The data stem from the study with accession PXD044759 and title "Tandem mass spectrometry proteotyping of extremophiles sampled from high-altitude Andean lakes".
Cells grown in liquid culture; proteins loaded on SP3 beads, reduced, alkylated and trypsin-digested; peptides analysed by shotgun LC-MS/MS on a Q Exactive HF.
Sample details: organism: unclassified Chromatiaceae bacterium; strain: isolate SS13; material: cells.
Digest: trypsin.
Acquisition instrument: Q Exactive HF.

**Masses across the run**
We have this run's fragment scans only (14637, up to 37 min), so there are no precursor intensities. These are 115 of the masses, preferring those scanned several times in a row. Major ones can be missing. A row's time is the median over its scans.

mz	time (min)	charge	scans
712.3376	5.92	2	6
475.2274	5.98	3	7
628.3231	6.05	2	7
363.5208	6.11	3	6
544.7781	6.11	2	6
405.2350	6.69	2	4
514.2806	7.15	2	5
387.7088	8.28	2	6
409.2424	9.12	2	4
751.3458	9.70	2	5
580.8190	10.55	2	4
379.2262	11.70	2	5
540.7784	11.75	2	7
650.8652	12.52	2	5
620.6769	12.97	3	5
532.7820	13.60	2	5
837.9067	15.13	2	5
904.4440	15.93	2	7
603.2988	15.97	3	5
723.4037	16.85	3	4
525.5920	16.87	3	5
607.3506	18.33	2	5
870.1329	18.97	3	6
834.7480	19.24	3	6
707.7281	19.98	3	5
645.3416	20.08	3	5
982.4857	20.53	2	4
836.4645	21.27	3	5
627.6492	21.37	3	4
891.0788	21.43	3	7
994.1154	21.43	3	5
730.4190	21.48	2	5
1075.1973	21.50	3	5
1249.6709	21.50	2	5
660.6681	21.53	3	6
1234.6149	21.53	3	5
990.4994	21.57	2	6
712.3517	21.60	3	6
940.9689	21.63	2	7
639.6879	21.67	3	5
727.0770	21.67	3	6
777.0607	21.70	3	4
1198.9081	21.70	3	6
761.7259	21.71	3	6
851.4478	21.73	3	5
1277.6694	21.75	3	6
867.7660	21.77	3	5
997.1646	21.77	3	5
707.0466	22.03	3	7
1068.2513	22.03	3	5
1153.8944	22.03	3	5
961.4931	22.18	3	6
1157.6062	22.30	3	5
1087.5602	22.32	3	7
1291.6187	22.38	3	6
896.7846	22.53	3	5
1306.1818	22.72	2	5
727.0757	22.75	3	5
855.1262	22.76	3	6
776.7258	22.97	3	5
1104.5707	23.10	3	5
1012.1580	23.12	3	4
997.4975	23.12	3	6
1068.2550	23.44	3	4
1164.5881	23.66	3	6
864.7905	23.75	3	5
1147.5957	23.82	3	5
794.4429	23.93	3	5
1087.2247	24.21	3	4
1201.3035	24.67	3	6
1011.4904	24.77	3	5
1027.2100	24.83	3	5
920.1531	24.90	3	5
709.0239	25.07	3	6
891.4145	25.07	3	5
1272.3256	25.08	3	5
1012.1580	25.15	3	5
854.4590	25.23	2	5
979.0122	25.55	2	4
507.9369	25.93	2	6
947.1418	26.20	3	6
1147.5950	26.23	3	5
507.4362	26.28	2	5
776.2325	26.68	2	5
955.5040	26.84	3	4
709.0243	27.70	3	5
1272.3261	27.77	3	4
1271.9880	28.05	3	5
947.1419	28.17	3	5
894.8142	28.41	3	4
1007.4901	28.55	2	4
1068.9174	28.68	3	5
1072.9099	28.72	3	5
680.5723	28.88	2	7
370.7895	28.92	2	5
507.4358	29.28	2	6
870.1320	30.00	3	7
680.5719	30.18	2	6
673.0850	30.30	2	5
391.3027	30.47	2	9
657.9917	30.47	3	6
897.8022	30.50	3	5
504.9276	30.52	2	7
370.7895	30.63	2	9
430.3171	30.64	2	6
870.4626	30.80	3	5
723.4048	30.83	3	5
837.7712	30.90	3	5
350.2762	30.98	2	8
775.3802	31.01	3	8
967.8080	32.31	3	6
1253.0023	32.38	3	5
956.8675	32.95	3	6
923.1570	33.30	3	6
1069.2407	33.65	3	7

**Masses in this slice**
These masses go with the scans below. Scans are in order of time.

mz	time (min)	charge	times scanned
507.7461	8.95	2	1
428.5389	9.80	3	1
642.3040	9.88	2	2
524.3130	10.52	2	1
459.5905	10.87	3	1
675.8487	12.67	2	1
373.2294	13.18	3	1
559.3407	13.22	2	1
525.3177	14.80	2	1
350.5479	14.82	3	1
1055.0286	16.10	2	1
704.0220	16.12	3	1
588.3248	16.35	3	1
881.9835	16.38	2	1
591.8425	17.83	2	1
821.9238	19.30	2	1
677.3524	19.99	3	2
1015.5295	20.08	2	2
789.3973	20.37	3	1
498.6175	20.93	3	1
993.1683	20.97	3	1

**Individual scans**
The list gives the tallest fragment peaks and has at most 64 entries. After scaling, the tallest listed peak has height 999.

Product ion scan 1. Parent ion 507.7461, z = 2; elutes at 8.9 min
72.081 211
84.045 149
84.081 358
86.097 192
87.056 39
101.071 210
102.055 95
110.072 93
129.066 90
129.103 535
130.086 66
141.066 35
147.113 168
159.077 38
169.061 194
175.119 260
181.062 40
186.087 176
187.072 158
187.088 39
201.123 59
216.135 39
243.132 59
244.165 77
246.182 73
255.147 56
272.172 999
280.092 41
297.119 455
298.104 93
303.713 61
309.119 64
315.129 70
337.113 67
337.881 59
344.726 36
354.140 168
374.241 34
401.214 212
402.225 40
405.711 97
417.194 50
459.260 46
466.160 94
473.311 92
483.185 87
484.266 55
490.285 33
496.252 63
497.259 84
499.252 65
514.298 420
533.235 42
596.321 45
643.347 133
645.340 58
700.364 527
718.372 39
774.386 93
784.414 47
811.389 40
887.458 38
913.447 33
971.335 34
Marked peaks: 84.045 Imm-E-H2O, 86.097 Imm-L/I, 101.071 a1, 102.055 Imm-E, 159.077 int. GE-CO, 169.061 b2-NH3, 175.119 y1, 186.087 b2, 187.072 int. GE, 187.088 b2 13C, 243.132 int. EL, 255.147 y2-NH3, 272.172 y2, 297.119 b3-H2O, 298.104 b3-NH3, 315.129 b3, 354.140 b4-H2O, 401.214 y3, 483.185 b5-H2O, 514.298 y4, 643.347 y5, 700.364 y6, 811.389 y7-H2O
ID: QGEGELEPR
Certainty: high, 99%

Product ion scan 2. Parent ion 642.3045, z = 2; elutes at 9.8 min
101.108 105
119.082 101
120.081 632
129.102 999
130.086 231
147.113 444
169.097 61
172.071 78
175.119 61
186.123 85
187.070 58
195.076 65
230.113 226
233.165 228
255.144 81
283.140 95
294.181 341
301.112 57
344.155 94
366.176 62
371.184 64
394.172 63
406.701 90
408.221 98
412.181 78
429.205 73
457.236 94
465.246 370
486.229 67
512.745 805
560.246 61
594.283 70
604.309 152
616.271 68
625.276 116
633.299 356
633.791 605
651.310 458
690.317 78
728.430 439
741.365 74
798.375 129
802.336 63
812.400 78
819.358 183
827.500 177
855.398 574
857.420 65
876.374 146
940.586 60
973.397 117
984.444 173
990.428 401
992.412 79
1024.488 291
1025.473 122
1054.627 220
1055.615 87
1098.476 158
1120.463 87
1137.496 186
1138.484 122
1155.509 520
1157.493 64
Marked peaks: 101.108 a1, 120.081 Imm-F, 129.102 y1-H2O, 130.086 y1-NH3, 147.113 y1, 169.097 b2-NH3, 172.071 int. GN, 186.123 b2, 187.070 int. EG, 283.140 b3-NH3, 294.181 y2, 301.112 int. GNE, 408.221 y3, 412.181 b4-NH3, 429.205 b4, 465.246 y4, 486.229 b5, 560.246 b11-H2O++, 594.283 y5, 616.271 b6-NH3, 633.299 b6, 633.791 precursor-NH3++, 651.310 y6, 690.317 b7, 798.375 y7, 802.336 b8-NH3, 819.358 b8, 855.398 y8, 876.374 b9, 973.397 b10-NH3, 984.444 y9, 990.428 b10, 1098.476 y10, 1120.463 b11-NH3, 1137.496 b11, 1138.484 y11-NH3, 1155.509 y11
ID: KGNEGFGEGNFK
Certainty: high, 99%

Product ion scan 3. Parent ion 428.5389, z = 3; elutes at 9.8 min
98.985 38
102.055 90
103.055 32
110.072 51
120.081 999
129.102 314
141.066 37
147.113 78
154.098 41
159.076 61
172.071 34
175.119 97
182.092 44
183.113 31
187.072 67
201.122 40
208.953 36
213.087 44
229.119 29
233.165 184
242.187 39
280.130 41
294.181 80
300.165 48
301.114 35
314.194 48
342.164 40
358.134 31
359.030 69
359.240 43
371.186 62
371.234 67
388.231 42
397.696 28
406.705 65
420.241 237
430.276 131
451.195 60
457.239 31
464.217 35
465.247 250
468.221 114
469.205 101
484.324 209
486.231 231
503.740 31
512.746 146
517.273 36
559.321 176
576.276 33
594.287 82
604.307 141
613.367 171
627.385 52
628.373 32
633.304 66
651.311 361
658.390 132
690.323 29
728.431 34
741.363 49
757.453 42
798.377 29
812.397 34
The same neutral mass as scan 2, at another charge and at about the same time. Recurring here: that scan's b6, b7, y1, y2, y4, y5, y6 and y7.
Marked peaks: 102.055 Imm-E, 120.081 Imm-F, 129.102 y1-H2O, 147.113 y1, 159.076 int. EG-CO, 172.071 int. GN, 187.072 int. EG, 294.181 y2, 300.165 b3, 301.114 int. GNE, 358.134 int. GNEG, 465.247 y4, 468.221 b5-H2O, 469.205 b5-NH3, 486.231 b5, 576.276 y5-H2O, 594.287 y5, 633.304 b6, 651.311 y6, 690.323 b7, 798.377 y7
ID: KGNEGFGEGNFK
Certainty: high, 99%

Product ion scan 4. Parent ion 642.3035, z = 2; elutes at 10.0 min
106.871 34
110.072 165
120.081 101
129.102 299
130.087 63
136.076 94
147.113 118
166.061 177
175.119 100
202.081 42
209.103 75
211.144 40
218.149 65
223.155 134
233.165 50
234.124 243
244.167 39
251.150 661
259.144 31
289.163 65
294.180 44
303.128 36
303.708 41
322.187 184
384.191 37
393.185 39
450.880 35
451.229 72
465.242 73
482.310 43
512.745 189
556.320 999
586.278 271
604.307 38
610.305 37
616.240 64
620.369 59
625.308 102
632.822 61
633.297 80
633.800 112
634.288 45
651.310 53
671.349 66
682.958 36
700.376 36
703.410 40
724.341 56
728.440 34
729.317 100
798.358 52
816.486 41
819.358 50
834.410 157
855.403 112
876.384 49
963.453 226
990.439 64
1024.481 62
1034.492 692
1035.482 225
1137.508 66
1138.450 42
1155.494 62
Same precursor as scan 2 and at about the same time. Shared peaks include scan 2's b10, b11, y1, y2, y4, y6, y8 and y11.
Marked peaks: 120.081 Imm-F, 129.102 y1-H2O, 130.087 y1-NH3, 147.113 y1, 294.180 y2, 465.242 y4, 633.297 b6, 633.800 precursor-NH3++, 634.288 y6-NH3, 651.310 y6, 819.358 b8, 855.403 y8, 876.384 b9, 990.439 b10, 1137.508 b11, 1155.494 y11
ID: KGNEGFGEGNFK
Certainty: fairly high, 90%

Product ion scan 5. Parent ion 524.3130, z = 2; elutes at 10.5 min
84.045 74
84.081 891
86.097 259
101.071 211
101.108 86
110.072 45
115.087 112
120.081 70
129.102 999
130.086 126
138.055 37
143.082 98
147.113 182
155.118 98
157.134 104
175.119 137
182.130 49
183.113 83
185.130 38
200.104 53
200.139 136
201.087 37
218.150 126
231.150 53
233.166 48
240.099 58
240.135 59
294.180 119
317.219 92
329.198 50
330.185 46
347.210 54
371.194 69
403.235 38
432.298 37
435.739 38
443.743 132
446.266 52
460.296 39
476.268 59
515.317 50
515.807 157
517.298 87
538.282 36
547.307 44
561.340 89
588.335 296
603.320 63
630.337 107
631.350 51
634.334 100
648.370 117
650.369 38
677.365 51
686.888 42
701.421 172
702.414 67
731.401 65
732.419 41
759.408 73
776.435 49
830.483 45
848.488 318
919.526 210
Marked peaks: 84.045 Imm-E-H2O, 84.081 Imm-K-NH3, 86.097 Imm-L/I, 101.108 a1, 120.081 Imm-F, 129.102 y1-H2O, 130.086 y1-NH3, 147.113 y1, 182.130 b2-H2O, 183.113 b2-NH3, 200.139 b2, 218.150 y2, 317.219 y3, 329.198 b3-H2O, 330.185 b3-NH3, 347.210 b3, 371.194 int. AAEV, 403.235 int. AFIA, 432.298 a4, 446.266 y4, 460.296 b4, 515.807 precursor-NH3++, 517.298 y5, 588.335 y6, 701.421 y7, 731.401 b7, 830.483 b8, 848.488 y8, 919.526 y9
ID: KAFIAAEVAK
Certainty: high, 99%

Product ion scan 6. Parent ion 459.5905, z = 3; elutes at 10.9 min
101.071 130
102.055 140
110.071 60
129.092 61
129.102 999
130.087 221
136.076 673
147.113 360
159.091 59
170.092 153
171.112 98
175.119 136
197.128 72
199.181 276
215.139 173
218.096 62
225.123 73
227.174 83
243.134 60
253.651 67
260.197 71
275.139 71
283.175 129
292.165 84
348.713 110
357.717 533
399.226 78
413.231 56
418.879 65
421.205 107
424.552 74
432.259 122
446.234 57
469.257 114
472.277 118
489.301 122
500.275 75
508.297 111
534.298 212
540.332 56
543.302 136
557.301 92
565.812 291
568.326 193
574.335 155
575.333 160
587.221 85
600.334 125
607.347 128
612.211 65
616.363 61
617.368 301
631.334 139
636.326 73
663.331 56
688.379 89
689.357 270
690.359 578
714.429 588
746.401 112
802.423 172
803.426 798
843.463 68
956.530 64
Marked peaks: 102.055 Imm-E, 129.102 y1-H2O, 130.087 y1-NH3, 136.076 Imm-Y, 147.113 y1, 159.091 Imm-W, 275.139 b2-NH3, 283.175 int. PGK, 292.165 b2, 357.717 y6++, 413.231 y7-H2O++, 421.205 b3, 432.259 y3, 469.257 int. PGKW, 534.298 b4, 543.302 y9++, 568.326 int. PGKWV, 607.347 y10++, 617.368 y5, 663.331 b5, 714.429 y6, 843.463 y7
ID: YKELEPGKWVK
Certainty: high, 99%

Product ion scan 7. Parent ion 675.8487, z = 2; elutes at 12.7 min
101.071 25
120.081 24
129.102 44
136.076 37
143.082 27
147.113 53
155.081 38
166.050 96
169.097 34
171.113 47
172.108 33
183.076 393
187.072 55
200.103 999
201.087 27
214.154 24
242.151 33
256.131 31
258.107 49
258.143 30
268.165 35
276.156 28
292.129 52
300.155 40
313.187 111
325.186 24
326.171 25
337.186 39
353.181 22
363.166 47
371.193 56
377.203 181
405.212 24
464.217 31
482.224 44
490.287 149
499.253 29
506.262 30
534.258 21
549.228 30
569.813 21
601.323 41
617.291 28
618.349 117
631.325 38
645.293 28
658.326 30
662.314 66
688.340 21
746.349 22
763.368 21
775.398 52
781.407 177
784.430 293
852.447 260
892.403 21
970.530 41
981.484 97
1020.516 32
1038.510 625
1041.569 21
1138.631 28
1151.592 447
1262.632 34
Marked peaks: 101.071 Imm-Q, 129.102 y1-H2O, 136.076 Imm-Y, 147.113 y1, 171.113 int. LG, 172.108 a2, 183.076 b2-NH3, 187.072 int. GE, 200.103 b2, 201.087 int. EA, 214.154 int. QL-CO, 242.151 int. QL, 258.107 int. GEA, 258.143 y2-H2O, 276.156 y2, 292.129 int. YQ, 300.155 int. LGE, 313.187 b3, 353.181 b4-NH3, 363.166 int. AYQ, 371.193 int. LGEA, 377.203 y3, 405.212 int. YQI, 482.224 b5-NH3, 490.287 y4, 499.253 b5, 506.262 int. YQIT, 601.323 y5-NH3, 618.349 y5, 631.325 y11-H2O++, 781.407 y6, 852.447 y7, 981.484 y8, 1038.510 y9, 1151.592 y10, 1262.632 y11-NH3
ID: AQLGEAYQITEK
Certainty: high, 99%

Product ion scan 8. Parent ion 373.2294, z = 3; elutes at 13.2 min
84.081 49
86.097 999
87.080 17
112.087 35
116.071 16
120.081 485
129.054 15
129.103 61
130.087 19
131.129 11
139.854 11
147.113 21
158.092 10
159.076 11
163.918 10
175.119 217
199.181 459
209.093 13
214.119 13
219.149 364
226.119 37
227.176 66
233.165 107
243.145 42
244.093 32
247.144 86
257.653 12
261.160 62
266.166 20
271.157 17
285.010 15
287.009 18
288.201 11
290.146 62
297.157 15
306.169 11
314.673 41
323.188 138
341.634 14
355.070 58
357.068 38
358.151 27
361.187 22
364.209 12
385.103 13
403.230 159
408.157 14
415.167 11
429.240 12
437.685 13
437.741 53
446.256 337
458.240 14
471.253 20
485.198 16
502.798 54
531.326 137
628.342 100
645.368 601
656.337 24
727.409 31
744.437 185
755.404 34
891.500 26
Marked peaks: 84.081 Imm-K-NH3, 86.097 Imm-L/I, 112.087 Imm-R-NH3, 120.081 Imm-F, 158.092 y1-NH3, 175.119 y1, 199.181 a2, 214.119 int. VN, 219.149 int. FV-CO, 227.176 b2, 233.165 int. IF-CO, 243.145 int. NK, 247.144 int. FV, 257.653 y4-NH3++, 261.160 int. IF, 266.166 y4++, 290.146 y2, 314.673 y5-NH3++, 323.188 y5++, 361.187 int. FVN, 364.209 y6-NH3++, 403.230 y3, 437.741 y7-NH3++, 446.256 y7++, 471.253 int. NKLD, 502.798 y8++, 531.326 y4, 628.342 y5-NH3, 645.368 y5, 727.409 y6-NH3, 744.437 y6, 891.500 y7
ID: LIFVNKLDR
Certainty: medium, 65%
Other contenders: IIFVNKLDR (very low, 30%)
I/L variants: identical fragment masses.

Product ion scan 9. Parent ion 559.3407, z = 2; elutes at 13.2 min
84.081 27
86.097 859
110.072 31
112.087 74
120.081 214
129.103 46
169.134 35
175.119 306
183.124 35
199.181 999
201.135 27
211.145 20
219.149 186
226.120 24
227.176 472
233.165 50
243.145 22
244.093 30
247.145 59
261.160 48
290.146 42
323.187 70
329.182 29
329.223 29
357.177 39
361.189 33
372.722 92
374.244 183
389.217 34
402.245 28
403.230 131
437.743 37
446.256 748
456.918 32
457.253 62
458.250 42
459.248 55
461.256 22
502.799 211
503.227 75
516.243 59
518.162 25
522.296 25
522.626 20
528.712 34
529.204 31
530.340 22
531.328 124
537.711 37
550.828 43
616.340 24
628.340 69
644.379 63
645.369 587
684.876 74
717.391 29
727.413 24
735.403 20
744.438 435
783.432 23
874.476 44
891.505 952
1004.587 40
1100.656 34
Marked peaks: 84.081 Imm-K-NH3, 86.097 Imm-L/I, 112.087 Imm-R-NH3, 120.081 Imm-F, 175.119 y1, 199.181 a2, 219.149 int. FV-CO, 227.176 b2, 233.165 int. IF-CO, 243.145 int. NK, 247.145 int. FV, 261.160 int. IF, 290.146 y2, 323.187 y5++, 361.189 int. FVN, 372.722 y6++, 374.244 b3, 403.230 y3, 437.743 y7-NH3++, 446.256 y7++, 502.799 y8++, 531.328 y4, 550.828 precursor-NH3++, 628.340 y5-NH3, 645.369 y5, 727.413 y6-NH3, 744.438 y6, 874.476 y7-NH3, 891.505 y7, 1004.587 y8
ID: LIFVNKLDR
Certainty: medium, 65%
Other contenders: IIFVNKLDR (very low, 30%)
I/L variants: identical fragment masses.

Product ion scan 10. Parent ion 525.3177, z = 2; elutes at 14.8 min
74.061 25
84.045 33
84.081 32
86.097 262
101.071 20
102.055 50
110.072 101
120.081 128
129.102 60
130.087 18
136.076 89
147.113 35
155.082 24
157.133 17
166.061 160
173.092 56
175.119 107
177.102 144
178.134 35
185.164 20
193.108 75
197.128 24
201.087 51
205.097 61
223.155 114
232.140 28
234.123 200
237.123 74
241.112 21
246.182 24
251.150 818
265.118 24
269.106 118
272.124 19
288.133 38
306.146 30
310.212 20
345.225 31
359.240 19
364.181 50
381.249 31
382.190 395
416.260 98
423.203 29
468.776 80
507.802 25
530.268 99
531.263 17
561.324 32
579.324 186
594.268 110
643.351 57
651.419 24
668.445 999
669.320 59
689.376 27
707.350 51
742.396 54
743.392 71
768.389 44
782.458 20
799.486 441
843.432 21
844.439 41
Marked peaks: 86.097 Imm-L/I, 110.072 Imm-H, 175.119 y1, 197.128 int. PV, 223.155 a2, 241.112 int. HM-CO, 251.150 b2, 269.106 int. HM, 310.212 int. PVL, 359.240 y3, 364.181 b3-H2O, 381.249 int. PVLA, 382.190 b3, 468.776 y8++, 651.419 y6-NH3, 668.445 y6, 782.458 y7-NH3, 799.486 y7
ID: LHMPVLALR
Certainty: high, 98%

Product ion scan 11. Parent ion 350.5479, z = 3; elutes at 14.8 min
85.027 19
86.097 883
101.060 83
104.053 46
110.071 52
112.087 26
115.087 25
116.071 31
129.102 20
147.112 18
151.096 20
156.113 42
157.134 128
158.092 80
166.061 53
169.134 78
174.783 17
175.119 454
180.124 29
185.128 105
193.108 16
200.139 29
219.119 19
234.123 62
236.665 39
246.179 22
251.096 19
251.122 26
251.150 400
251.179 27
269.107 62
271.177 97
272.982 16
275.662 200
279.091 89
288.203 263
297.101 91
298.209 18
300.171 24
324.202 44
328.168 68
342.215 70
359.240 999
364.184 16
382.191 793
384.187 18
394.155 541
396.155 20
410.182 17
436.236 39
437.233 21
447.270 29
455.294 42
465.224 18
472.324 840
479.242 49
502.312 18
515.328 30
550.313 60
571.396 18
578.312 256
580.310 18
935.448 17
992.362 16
Same neutral mass as scan 10, in a different charge state and at about the same time. The peaks in common include scan 10's b2, b3, y1 and y3.
Marked peaks: 86.097 Imm-L/I, 104.053 Imm-M, 110.071 Imm-H, 112.087 Imm-R-NH3, 157.134 int. LA-CO, 158.092 y1-NH3, 175.119 y1, 180.124 y3++, 185.128 int. LA, 236.665 y4++, 251.150 b2, 269.107 int. HM, 271.177 y2-NH3, 288.203 y2, 328.168 int. MPV, 342.215 y3-NH3, 359.240 y3, 364.184 b3-H2O, 382.191 b3, 455.294 y4-NH3, 472.324 y4, 479.242 b4, 550.313 a5, 571.396 y5, 578.312 b5
ID: LHMPVLALR
Certainty: high, 99%

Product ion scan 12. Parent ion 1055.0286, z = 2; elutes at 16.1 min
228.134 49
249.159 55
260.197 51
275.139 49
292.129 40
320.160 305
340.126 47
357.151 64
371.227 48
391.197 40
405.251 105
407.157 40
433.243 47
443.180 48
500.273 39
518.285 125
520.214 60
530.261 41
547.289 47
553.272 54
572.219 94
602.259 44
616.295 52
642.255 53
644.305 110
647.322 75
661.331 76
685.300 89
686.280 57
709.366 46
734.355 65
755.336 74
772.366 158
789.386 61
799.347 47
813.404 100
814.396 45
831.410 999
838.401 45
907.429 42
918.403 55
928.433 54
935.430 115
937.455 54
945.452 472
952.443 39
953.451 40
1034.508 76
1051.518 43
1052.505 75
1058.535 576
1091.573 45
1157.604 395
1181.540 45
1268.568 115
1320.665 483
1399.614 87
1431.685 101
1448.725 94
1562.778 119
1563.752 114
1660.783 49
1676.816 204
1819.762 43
Marked peaks: 228.134 int. IN, 260.197 y2, 292.129 int. QY, 320.160 b3, 357.151 int. NNQ, 371.227 y3-H2O, 391.197 int. YIN, 405.251 a4, 433.243 b4, 443.180 int. PSEE, 500.273 y4-H2O, 518.285 y4, 520.214 int. NNQY, 530.261 b5-NH3, 547.289 b5, 572.219 int. PSEEE, 644.305 b6-NH3, 647.322 y5, 661.331 b6, 685.300 int. PSEEEL, 734.355 y6, 772.366 b7-NH3, 789.386 b7, 813.404 y7-H2O, 831.410 y7, 928.433 y8-NH3, 935.430 b8-NH3, 945.452 y8, 952.443 b8, 953.451 b8 13C, 1051.518 b9, 1058.535 y9, 1157.604 y10, 1320.665 y11, 1431.685 y12-NH3, 1448.725 y12, 1562.778 y13, 1676.816 y14
ID: VGYINNQYVLNPSEEELK
Certainty: high, 99%

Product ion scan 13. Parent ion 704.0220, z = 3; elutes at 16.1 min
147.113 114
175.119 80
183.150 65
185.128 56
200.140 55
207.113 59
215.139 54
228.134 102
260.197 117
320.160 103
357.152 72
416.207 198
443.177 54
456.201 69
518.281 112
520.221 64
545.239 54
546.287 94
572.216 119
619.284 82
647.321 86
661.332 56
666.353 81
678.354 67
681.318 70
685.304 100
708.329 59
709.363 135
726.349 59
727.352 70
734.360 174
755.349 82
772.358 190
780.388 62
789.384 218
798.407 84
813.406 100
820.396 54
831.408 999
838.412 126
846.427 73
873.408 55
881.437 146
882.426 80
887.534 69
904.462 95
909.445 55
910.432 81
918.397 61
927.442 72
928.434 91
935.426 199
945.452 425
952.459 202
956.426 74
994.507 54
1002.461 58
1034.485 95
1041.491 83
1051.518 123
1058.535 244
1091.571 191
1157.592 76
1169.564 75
Marked peaks: 147.113 y1, 200.140 int. IN-CO, 228.134 int. IN, 260.197 y2, 320.160 b3, 357.152 int. NNQ, 416.207 y7++, 443.177 int. PSEE, 518.281 y4, 572.216 int. PSEEE, 647.321 y5, 661.332 b6, 685.304 int. PSEEEL, 734.360 y6, 772.358 b7-NH3, 789.384 b7, 813.406 y7-H2O, 831.408 y7, 927.442 y8-H2O, 928.434 y8-NH3, 935.426 b8-NH3, 945.452 y8, 952.459 b8, 1034.485 b9-NH3, 1051.518 b9, 1058.535 y9, 1157.592 y10
ID: VGYINNQYVLNPSEEELK via the M+1 peak
Certainty: high, 99%

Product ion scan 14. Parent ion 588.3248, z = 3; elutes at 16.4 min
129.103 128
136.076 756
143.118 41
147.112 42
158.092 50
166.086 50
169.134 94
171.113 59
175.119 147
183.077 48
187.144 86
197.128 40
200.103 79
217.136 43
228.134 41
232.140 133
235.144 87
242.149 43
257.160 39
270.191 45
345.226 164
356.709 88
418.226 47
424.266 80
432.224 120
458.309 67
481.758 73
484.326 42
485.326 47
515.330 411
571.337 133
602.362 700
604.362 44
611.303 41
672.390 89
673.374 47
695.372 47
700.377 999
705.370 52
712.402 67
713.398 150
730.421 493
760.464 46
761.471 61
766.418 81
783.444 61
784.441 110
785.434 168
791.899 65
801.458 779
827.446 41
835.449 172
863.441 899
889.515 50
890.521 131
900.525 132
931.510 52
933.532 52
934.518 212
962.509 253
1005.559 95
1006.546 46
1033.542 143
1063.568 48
Marked peaks: 136.076 Imm-Y, 143.118 int. VA-CO, 158.092 y1-NH3, 171.113 int. VA, 175.119 y1, 200.103 int. AQ, 232.140 y2, 270.191 b2, 345.226 y3, 356.709 y7-H2O++, 424.266 b4, 432.224 b7++, 458.309 y4, 481.758 b8++, 515.330 y5, 571.337 b5, 602.362 y6, 700.377 b6, 713.398 y7-NH3, 730.421 y7, 766.418 b14++, 783.444 y8-H2O, 801.458 y8, 835.449 a7, 863.441 b7, 900.525 y9, 934.518 a8, 962.509 b8, 1033.542 b9
ID: RLPGFEYVAQSGLIGR
Certainty: high, 99%

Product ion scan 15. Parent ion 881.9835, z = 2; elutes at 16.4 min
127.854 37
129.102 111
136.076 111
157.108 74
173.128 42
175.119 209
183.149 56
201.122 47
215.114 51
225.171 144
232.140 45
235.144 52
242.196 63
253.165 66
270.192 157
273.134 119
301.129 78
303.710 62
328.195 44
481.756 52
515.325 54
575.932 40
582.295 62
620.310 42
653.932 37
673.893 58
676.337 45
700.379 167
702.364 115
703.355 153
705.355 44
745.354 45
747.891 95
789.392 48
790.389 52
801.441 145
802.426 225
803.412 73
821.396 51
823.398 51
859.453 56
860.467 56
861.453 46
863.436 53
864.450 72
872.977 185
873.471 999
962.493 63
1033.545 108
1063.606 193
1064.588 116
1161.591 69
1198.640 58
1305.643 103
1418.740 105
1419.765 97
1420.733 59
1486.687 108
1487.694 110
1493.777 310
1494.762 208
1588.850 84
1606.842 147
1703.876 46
Same neutral mass as scan 14, in a different charge state and at about the same time. Shared peaks include scan 14's b6, b7, b8, b8++, b9, y1, y2 and y5.
Marked peaks: 136.076 Imm-Y, 157.108 y1-H2O, 175.119 y1, 215.114 y2-NH3, 232.140 y2, 242.196 a2, 253.165 b2-NH3, 270.192 b2, 328.195 y3-NH3, 481.756 b8++, 515.325 y5, 700.379 b6, 863.436 b7, 872.977 precursor-H2O++, 873.471 precursor-NH3++, 962.493 b8, 1033.545 b9, 1063.606 y10, 1161.591 b10, 1305.643 b12, 1418.740 b13, 1493.777 y14, 1588.850 b15, 1606.842 y15
ID: RLPGFEYVAQSGLIGR
Certainty: high, 99%

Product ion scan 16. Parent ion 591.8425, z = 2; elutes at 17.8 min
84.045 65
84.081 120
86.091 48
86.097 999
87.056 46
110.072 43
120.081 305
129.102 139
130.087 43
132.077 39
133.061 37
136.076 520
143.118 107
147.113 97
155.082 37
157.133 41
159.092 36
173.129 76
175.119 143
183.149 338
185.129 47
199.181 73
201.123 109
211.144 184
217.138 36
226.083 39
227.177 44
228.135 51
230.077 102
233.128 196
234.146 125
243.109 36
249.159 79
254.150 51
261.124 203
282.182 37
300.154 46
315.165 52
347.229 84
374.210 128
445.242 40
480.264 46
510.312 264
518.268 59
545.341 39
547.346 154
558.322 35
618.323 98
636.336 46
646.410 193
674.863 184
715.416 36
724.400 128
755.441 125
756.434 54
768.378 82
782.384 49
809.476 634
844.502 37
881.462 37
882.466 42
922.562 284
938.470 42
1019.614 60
Marked peaks: 84.081 Imm-K-NH3, 86.097 Imm-L/I, 129.102 y1-H2O, 130.087 y1-NH3, 136.076 Imm-Y, 147.113 y1, 173.129 int. SL-CO, 183.149 int. PI-CO, 199.181 int. LL-CO, 201.123 int. SL, 211.144 int. PI, 227.177 int. LL, 233.128 a2, 234.146 y2, 261.124 b2, 347.229 y3, 374.210 b3, 510.312 y9++, 547.346 y5, 618.323 b5-H2O, 636.336 b5, 646.410 y6, 809.476 y7, 922.562 y8, 1019.614 y9
ID: YPIYVSLLSK
Certainty: high, 99%

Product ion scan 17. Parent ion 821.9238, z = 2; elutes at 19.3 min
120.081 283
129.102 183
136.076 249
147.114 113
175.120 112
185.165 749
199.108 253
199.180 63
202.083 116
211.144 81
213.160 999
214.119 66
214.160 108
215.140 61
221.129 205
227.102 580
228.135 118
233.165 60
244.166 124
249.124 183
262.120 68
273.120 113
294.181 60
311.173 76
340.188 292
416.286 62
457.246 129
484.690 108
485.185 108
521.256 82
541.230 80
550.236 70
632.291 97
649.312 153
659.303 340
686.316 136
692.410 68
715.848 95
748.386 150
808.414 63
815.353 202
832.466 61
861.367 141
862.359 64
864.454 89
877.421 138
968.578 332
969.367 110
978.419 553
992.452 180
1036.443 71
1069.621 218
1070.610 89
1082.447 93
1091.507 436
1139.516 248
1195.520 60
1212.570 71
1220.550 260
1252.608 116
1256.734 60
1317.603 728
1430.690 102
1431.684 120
Marked peaks: 120.081 Imm-F, 129.102 y1-H2O, 136.076 Imm-Y, 147.114 y1, 185.165 a2, 199.108 int. PE-CO, 211.144 int. LP, 213.160 b2, 227.102 int. PE, 294.181 y2, 340.188 int. LPE, 457.246 y3, 632.291 int. PEIYE, 659.303 y10++, 686.316 y5, 715.848 y11++, 815.353 y6, 978.419 y7, 1091.507 y8, 1220.550 y9, 1317.603 y10, 1430.690 y11, 1431.684 y11 13C
ID: LVLPEIYENN(deam)YFK
Certainty: medium, 70%
Other contenders: LVLPEIYEN(deam)NYFK (very low, 25%)
Localization is not certain.

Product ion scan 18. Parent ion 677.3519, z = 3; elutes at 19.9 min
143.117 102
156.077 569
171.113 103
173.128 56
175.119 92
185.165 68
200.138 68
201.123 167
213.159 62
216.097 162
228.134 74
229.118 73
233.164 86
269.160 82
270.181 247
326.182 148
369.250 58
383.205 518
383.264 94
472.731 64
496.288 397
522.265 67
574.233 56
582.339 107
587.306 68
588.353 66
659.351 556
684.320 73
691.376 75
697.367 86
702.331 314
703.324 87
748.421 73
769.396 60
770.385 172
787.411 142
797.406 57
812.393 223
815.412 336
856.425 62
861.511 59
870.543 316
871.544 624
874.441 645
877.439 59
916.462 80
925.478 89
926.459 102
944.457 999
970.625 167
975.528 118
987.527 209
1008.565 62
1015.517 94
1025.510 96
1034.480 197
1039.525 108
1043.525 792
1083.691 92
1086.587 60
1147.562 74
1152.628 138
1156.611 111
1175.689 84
Marked peaks: 143.117 int. LG-CO, 156.077 y1, 171.113 int. LG, 173.128 int. LS-CO, 185.165 int. VL-CO, 201.123 int. LS, 213.159 int. VL, 216.097 int. SQ, 228.134 int. LGG, 229.118 int. DI, 269.160 y2, 326.182 y3, 383.205 y4, 472.731 b8++, 496.288 y5, 522.265 b9++, 587.306 b5, 659.351 y6, 684.320 b6-H2O, 702.331 b6, 770.385 y7-NH3, 787.411 y7, 797.406 b7-H2O, 815.412 b7, 856.425 y8-H2O, 874.441 y8, 916.462 a8, 944.457 b8, 987.527 y9, 1025.510 b9-H2O, 1043.525 b9, 1086.587 y10, 1156.611 b10
ID: KLTDEDIEVLSQYLGGLH
Certainty: high, 99%

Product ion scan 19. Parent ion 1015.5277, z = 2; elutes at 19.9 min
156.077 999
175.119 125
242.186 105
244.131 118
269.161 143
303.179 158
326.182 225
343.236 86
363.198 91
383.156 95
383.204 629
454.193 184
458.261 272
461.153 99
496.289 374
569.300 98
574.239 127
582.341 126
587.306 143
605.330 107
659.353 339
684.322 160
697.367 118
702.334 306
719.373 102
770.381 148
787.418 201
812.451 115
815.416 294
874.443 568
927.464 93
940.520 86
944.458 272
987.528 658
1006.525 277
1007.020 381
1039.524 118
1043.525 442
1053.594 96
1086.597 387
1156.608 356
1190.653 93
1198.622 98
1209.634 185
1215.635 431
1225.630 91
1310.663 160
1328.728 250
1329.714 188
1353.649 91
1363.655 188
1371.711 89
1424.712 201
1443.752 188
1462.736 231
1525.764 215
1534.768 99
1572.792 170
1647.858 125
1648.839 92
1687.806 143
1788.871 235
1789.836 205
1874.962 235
The same neutral mass as scan 18, at another charge and at about the same time. The peaks in common include that scan's y3, y4, y5, y6, y7, y8, y9 and y10.
Marked peaks: 156.077 y1, 242.186 b2, 269.161 y2, 326.182 y3, 343.236 b3, 383.204 y4, 458.261 b4, 461.153 int. TDED, 496.289 y5, 569.300 b5-H2O, 587.306 b5, 659.353 y6, 684.322 b6-H2O, 702.334 b6, 770.381 y7-NH3, 787.418 y7, 815.416 b7, 874.443 y8, 944.458 b8, 987.528 y9, 1006.525 precursor-H2O++, 1007.020 precursor-NH3++, 1043.525 b9, 1086.597 y10, 1156.608 b10, 1198.622 y11-NH3, 1215.635 y11, 1225.630 b11-H2O, 1328.728 y12, 1371.711 b12, 1443.752 y13, 1534.768 b13, 1572.792 y14, 1647.858 b14, 1687.806 y15, 1788.871 y16, 1874.962 b17
ID: KLTDEDIEVLSQYLGGLH
Certainty: high, 99%

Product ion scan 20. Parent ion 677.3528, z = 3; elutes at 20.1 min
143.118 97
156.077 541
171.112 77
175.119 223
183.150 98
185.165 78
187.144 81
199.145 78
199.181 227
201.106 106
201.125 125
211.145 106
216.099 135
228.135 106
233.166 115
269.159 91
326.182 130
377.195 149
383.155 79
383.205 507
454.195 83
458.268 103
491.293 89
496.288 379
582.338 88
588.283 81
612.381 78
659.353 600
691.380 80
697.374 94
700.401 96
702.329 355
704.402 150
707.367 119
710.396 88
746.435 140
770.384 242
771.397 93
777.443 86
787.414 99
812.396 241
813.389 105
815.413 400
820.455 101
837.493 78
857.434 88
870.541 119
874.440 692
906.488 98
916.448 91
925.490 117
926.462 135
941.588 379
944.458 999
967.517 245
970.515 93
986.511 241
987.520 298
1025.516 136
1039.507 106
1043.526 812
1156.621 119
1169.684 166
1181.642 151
Same precursor as scan 18 and at about the same time. Recurring here: scan 18's y2, y3, y4, y5, y6, y7, y8 and y9.
Marked peaks: 143.118 int. LG-CO, 156.077 y1, 171.112 int. LG, 201.125 int. LS, 216.099 int. SQ, 228.135 int. LGG, 269.159 y2, 326.182 y3, 383.205 y4, 458.268 b4, 496.288 y5, 659.353 y6, 702.329 b6, 770.384 y7-NH3, 787.414 y7, 815.413 b7, 874.440 y8, 926.462 b8-H2O, 944.458 b8, 970.515 y9-NH3, 987.520 y9, 1025.516 b9-H2O, 1043.526 b9, 1156.621 b10
ID: KLTDEDIEVLSQYLGGLH
Certainty: high, 99%

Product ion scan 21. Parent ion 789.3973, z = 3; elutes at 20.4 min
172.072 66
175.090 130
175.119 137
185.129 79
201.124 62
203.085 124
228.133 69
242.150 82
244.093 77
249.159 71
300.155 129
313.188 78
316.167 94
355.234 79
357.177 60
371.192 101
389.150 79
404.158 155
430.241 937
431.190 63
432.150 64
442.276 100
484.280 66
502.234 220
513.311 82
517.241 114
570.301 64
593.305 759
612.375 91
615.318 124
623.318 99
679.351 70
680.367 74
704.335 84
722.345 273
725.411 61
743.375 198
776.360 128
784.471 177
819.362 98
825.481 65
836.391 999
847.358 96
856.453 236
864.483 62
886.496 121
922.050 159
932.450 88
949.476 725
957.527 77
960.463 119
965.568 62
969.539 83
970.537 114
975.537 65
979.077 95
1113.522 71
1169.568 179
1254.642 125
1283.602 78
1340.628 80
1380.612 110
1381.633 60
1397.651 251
Marked peaks: 172.072 int. GN, 175.090 a2, 175.119 y1, 185.129 int. AL, 203.085 b2, 228.133 int. IN, 242.150 int. IQ, 244.093 int. NE, 300.155 int. ALD, 313.188 int. AIQ, 316.167 b3, 355.234 int. IQL, 357.177 int. INE, 371.192 int. ALDA, 430.241 y4, 502.234 b5, 593.305 y5, 615.318 b6, 704.335 y6-H2O, 722.345 y6, 743.375 b7, 819.362 y7-NH3, 836.391 y7, 856.453 b8, 932.450 y8-NH3, 949.476 y8, 969.539 b9, 1169.568 y10, 1254.642 b13, 1283.602 y11, 1340.628 y12, 1380.612 y13-NH3, 1397.651 y13
ID: MALDAIQLLGGNGYINEYPTGR
Certainty: high, 99%

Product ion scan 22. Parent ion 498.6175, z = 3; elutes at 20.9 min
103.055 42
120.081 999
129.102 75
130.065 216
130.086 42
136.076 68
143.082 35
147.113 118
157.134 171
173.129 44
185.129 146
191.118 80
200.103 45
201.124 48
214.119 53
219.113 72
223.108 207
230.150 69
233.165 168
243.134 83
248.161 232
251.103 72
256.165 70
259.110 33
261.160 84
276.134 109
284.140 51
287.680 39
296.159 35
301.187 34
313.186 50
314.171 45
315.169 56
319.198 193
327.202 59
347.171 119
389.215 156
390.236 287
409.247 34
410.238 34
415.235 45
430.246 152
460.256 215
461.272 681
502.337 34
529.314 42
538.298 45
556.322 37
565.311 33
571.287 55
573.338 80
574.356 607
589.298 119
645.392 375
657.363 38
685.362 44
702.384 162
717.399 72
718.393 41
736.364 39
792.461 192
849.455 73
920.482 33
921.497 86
Marked peaks: 120.081 Imm-F, 129.102 y1-H2O, 130.086 y1-NH3, 143.082 int. AA, 147.113 y1, 157.134 int. AL-CO, 185.129 int. AL, 191.118 int. FA-CO, 200.103 int. QA, 214.119 int. AAA, 219.113 int. FA, 230.150 y2-H2O, 233.165 a2, 243.134 int. LE, 248.161 y2, 256.165 int. ALA, 261.160 b2, 276.134 int. FQ, 287.680 y6++, 296.159 int. ALE-H2O, 301.187 y3-H2O, 313.186 int. QAL, 314.171 int. ALE, 315.169 int. AAAT, 319.198 y3, 327.202 int. ALAA, 347.171 int. FQA, 389.215 b3, 390.236 y4, 460.256 b4, 461.272 y5, 573.338 b5, 574.356 y6, 645.392 y7, 685.362 b6-NH3, 702.384 b6, 792.461 y8, 849.455 b7, 920.482 b8, 921.497 y9
ID: IFQALEFALAAATK
Certainty: high, 99%

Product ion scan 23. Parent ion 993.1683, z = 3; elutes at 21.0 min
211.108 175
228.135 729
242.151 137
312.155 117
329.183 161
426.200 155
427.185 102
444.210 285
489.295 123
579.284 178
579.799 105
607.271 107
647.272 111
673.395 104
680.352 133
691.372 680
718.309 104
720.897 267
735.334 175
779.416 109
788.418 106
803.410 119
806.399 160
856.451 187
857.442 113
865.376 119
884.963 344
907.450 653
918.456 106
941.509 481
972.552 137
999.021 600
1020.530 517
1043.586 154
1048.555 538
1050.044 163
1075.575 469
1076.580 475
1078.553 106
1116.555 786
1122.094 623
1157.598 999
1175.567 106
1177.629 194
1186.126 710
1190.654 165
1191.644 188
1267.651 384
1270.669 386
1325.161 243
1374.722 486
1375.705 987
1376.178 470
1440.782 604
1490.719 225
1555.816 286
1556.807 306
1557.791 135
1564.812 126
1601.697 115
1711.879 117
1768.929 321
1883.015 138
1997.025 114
Marked peaks: 211.108 b2-NH3, 228.135 b2, 312.155 b3-NH3, 329.183 b3, 426.200 b4-H2O, 427.185 b4-NH3, 444.210 b4, 489.295 y3, 607.271 b5, 647.272 b6-NH3, 691.372 y5, 718.309 b7-NH3, 720.897 y12++, 735.334 b7, 806.399 y6, 856.451 y15++, 865.376 b8-NH3, 884.963 y16++, 907.450 y7, 941.509 y17++, 999.021 y18++, 1020.530 y8, 1048.555 y19++, 1122.094 y20++, 1157.598 y9, 1186.126 y22++, 1267.651 y23++, 1270.669 y10, 1325.161 y24++, 1375.705 y25++, 1440.782 y12, 1555.816 y13, 1556.807 y13 13C, 1711.879 y15, 1768.929 y16, 1997.025 y18
ID: NLTDYGAFVDLGGVDGLLHITDMAWKR
Certainty: high, 99%

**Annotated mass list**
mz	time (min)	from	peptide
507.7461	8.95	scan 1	QGEGELEPR
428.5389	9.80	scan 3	KGNEGFGEGNFK
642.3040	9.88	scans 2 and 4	KGNEGFGEGNFK
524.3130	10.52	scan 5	KAFIAAEVAK
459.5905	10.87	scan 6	YKELEPGKWVK
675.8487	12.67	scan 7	AQLGEAYQITEK
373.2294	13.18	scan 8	LIFVNKLDR (I or L uncertain)
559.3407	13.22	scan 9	LIFVNKLDR (I or L uncertain)
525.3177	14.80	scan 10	LHMPVLALR
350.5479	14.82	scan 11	LHMPVLALR
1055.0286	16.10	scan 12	VGYINNQYVLNPSEEELK
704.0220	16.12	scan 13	VGYINNQYVLNPSEEELK via the M+1 peak
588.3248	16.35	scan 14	RLPGFEYVAQSGLIGR
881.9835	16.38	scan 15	RLPGFEYVAQSGLIGR
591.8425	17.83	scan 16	YPIYVSLLSK
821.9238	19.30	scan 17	LVLPEIYENN(deam)YFK (site uncertain)
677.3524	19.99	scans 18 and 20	KLTDEDIEVLSQYLGGLH
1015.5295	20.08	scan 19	KLTDEDIEVLSQYLGGLH
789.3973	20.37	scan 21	MALDAIQLLGGNGYINEYPTGR
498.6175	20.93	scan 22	IFQALEFALAAATK
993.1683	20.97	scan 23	NLTDYGAFVDLGGVDGLLHITDMAWKR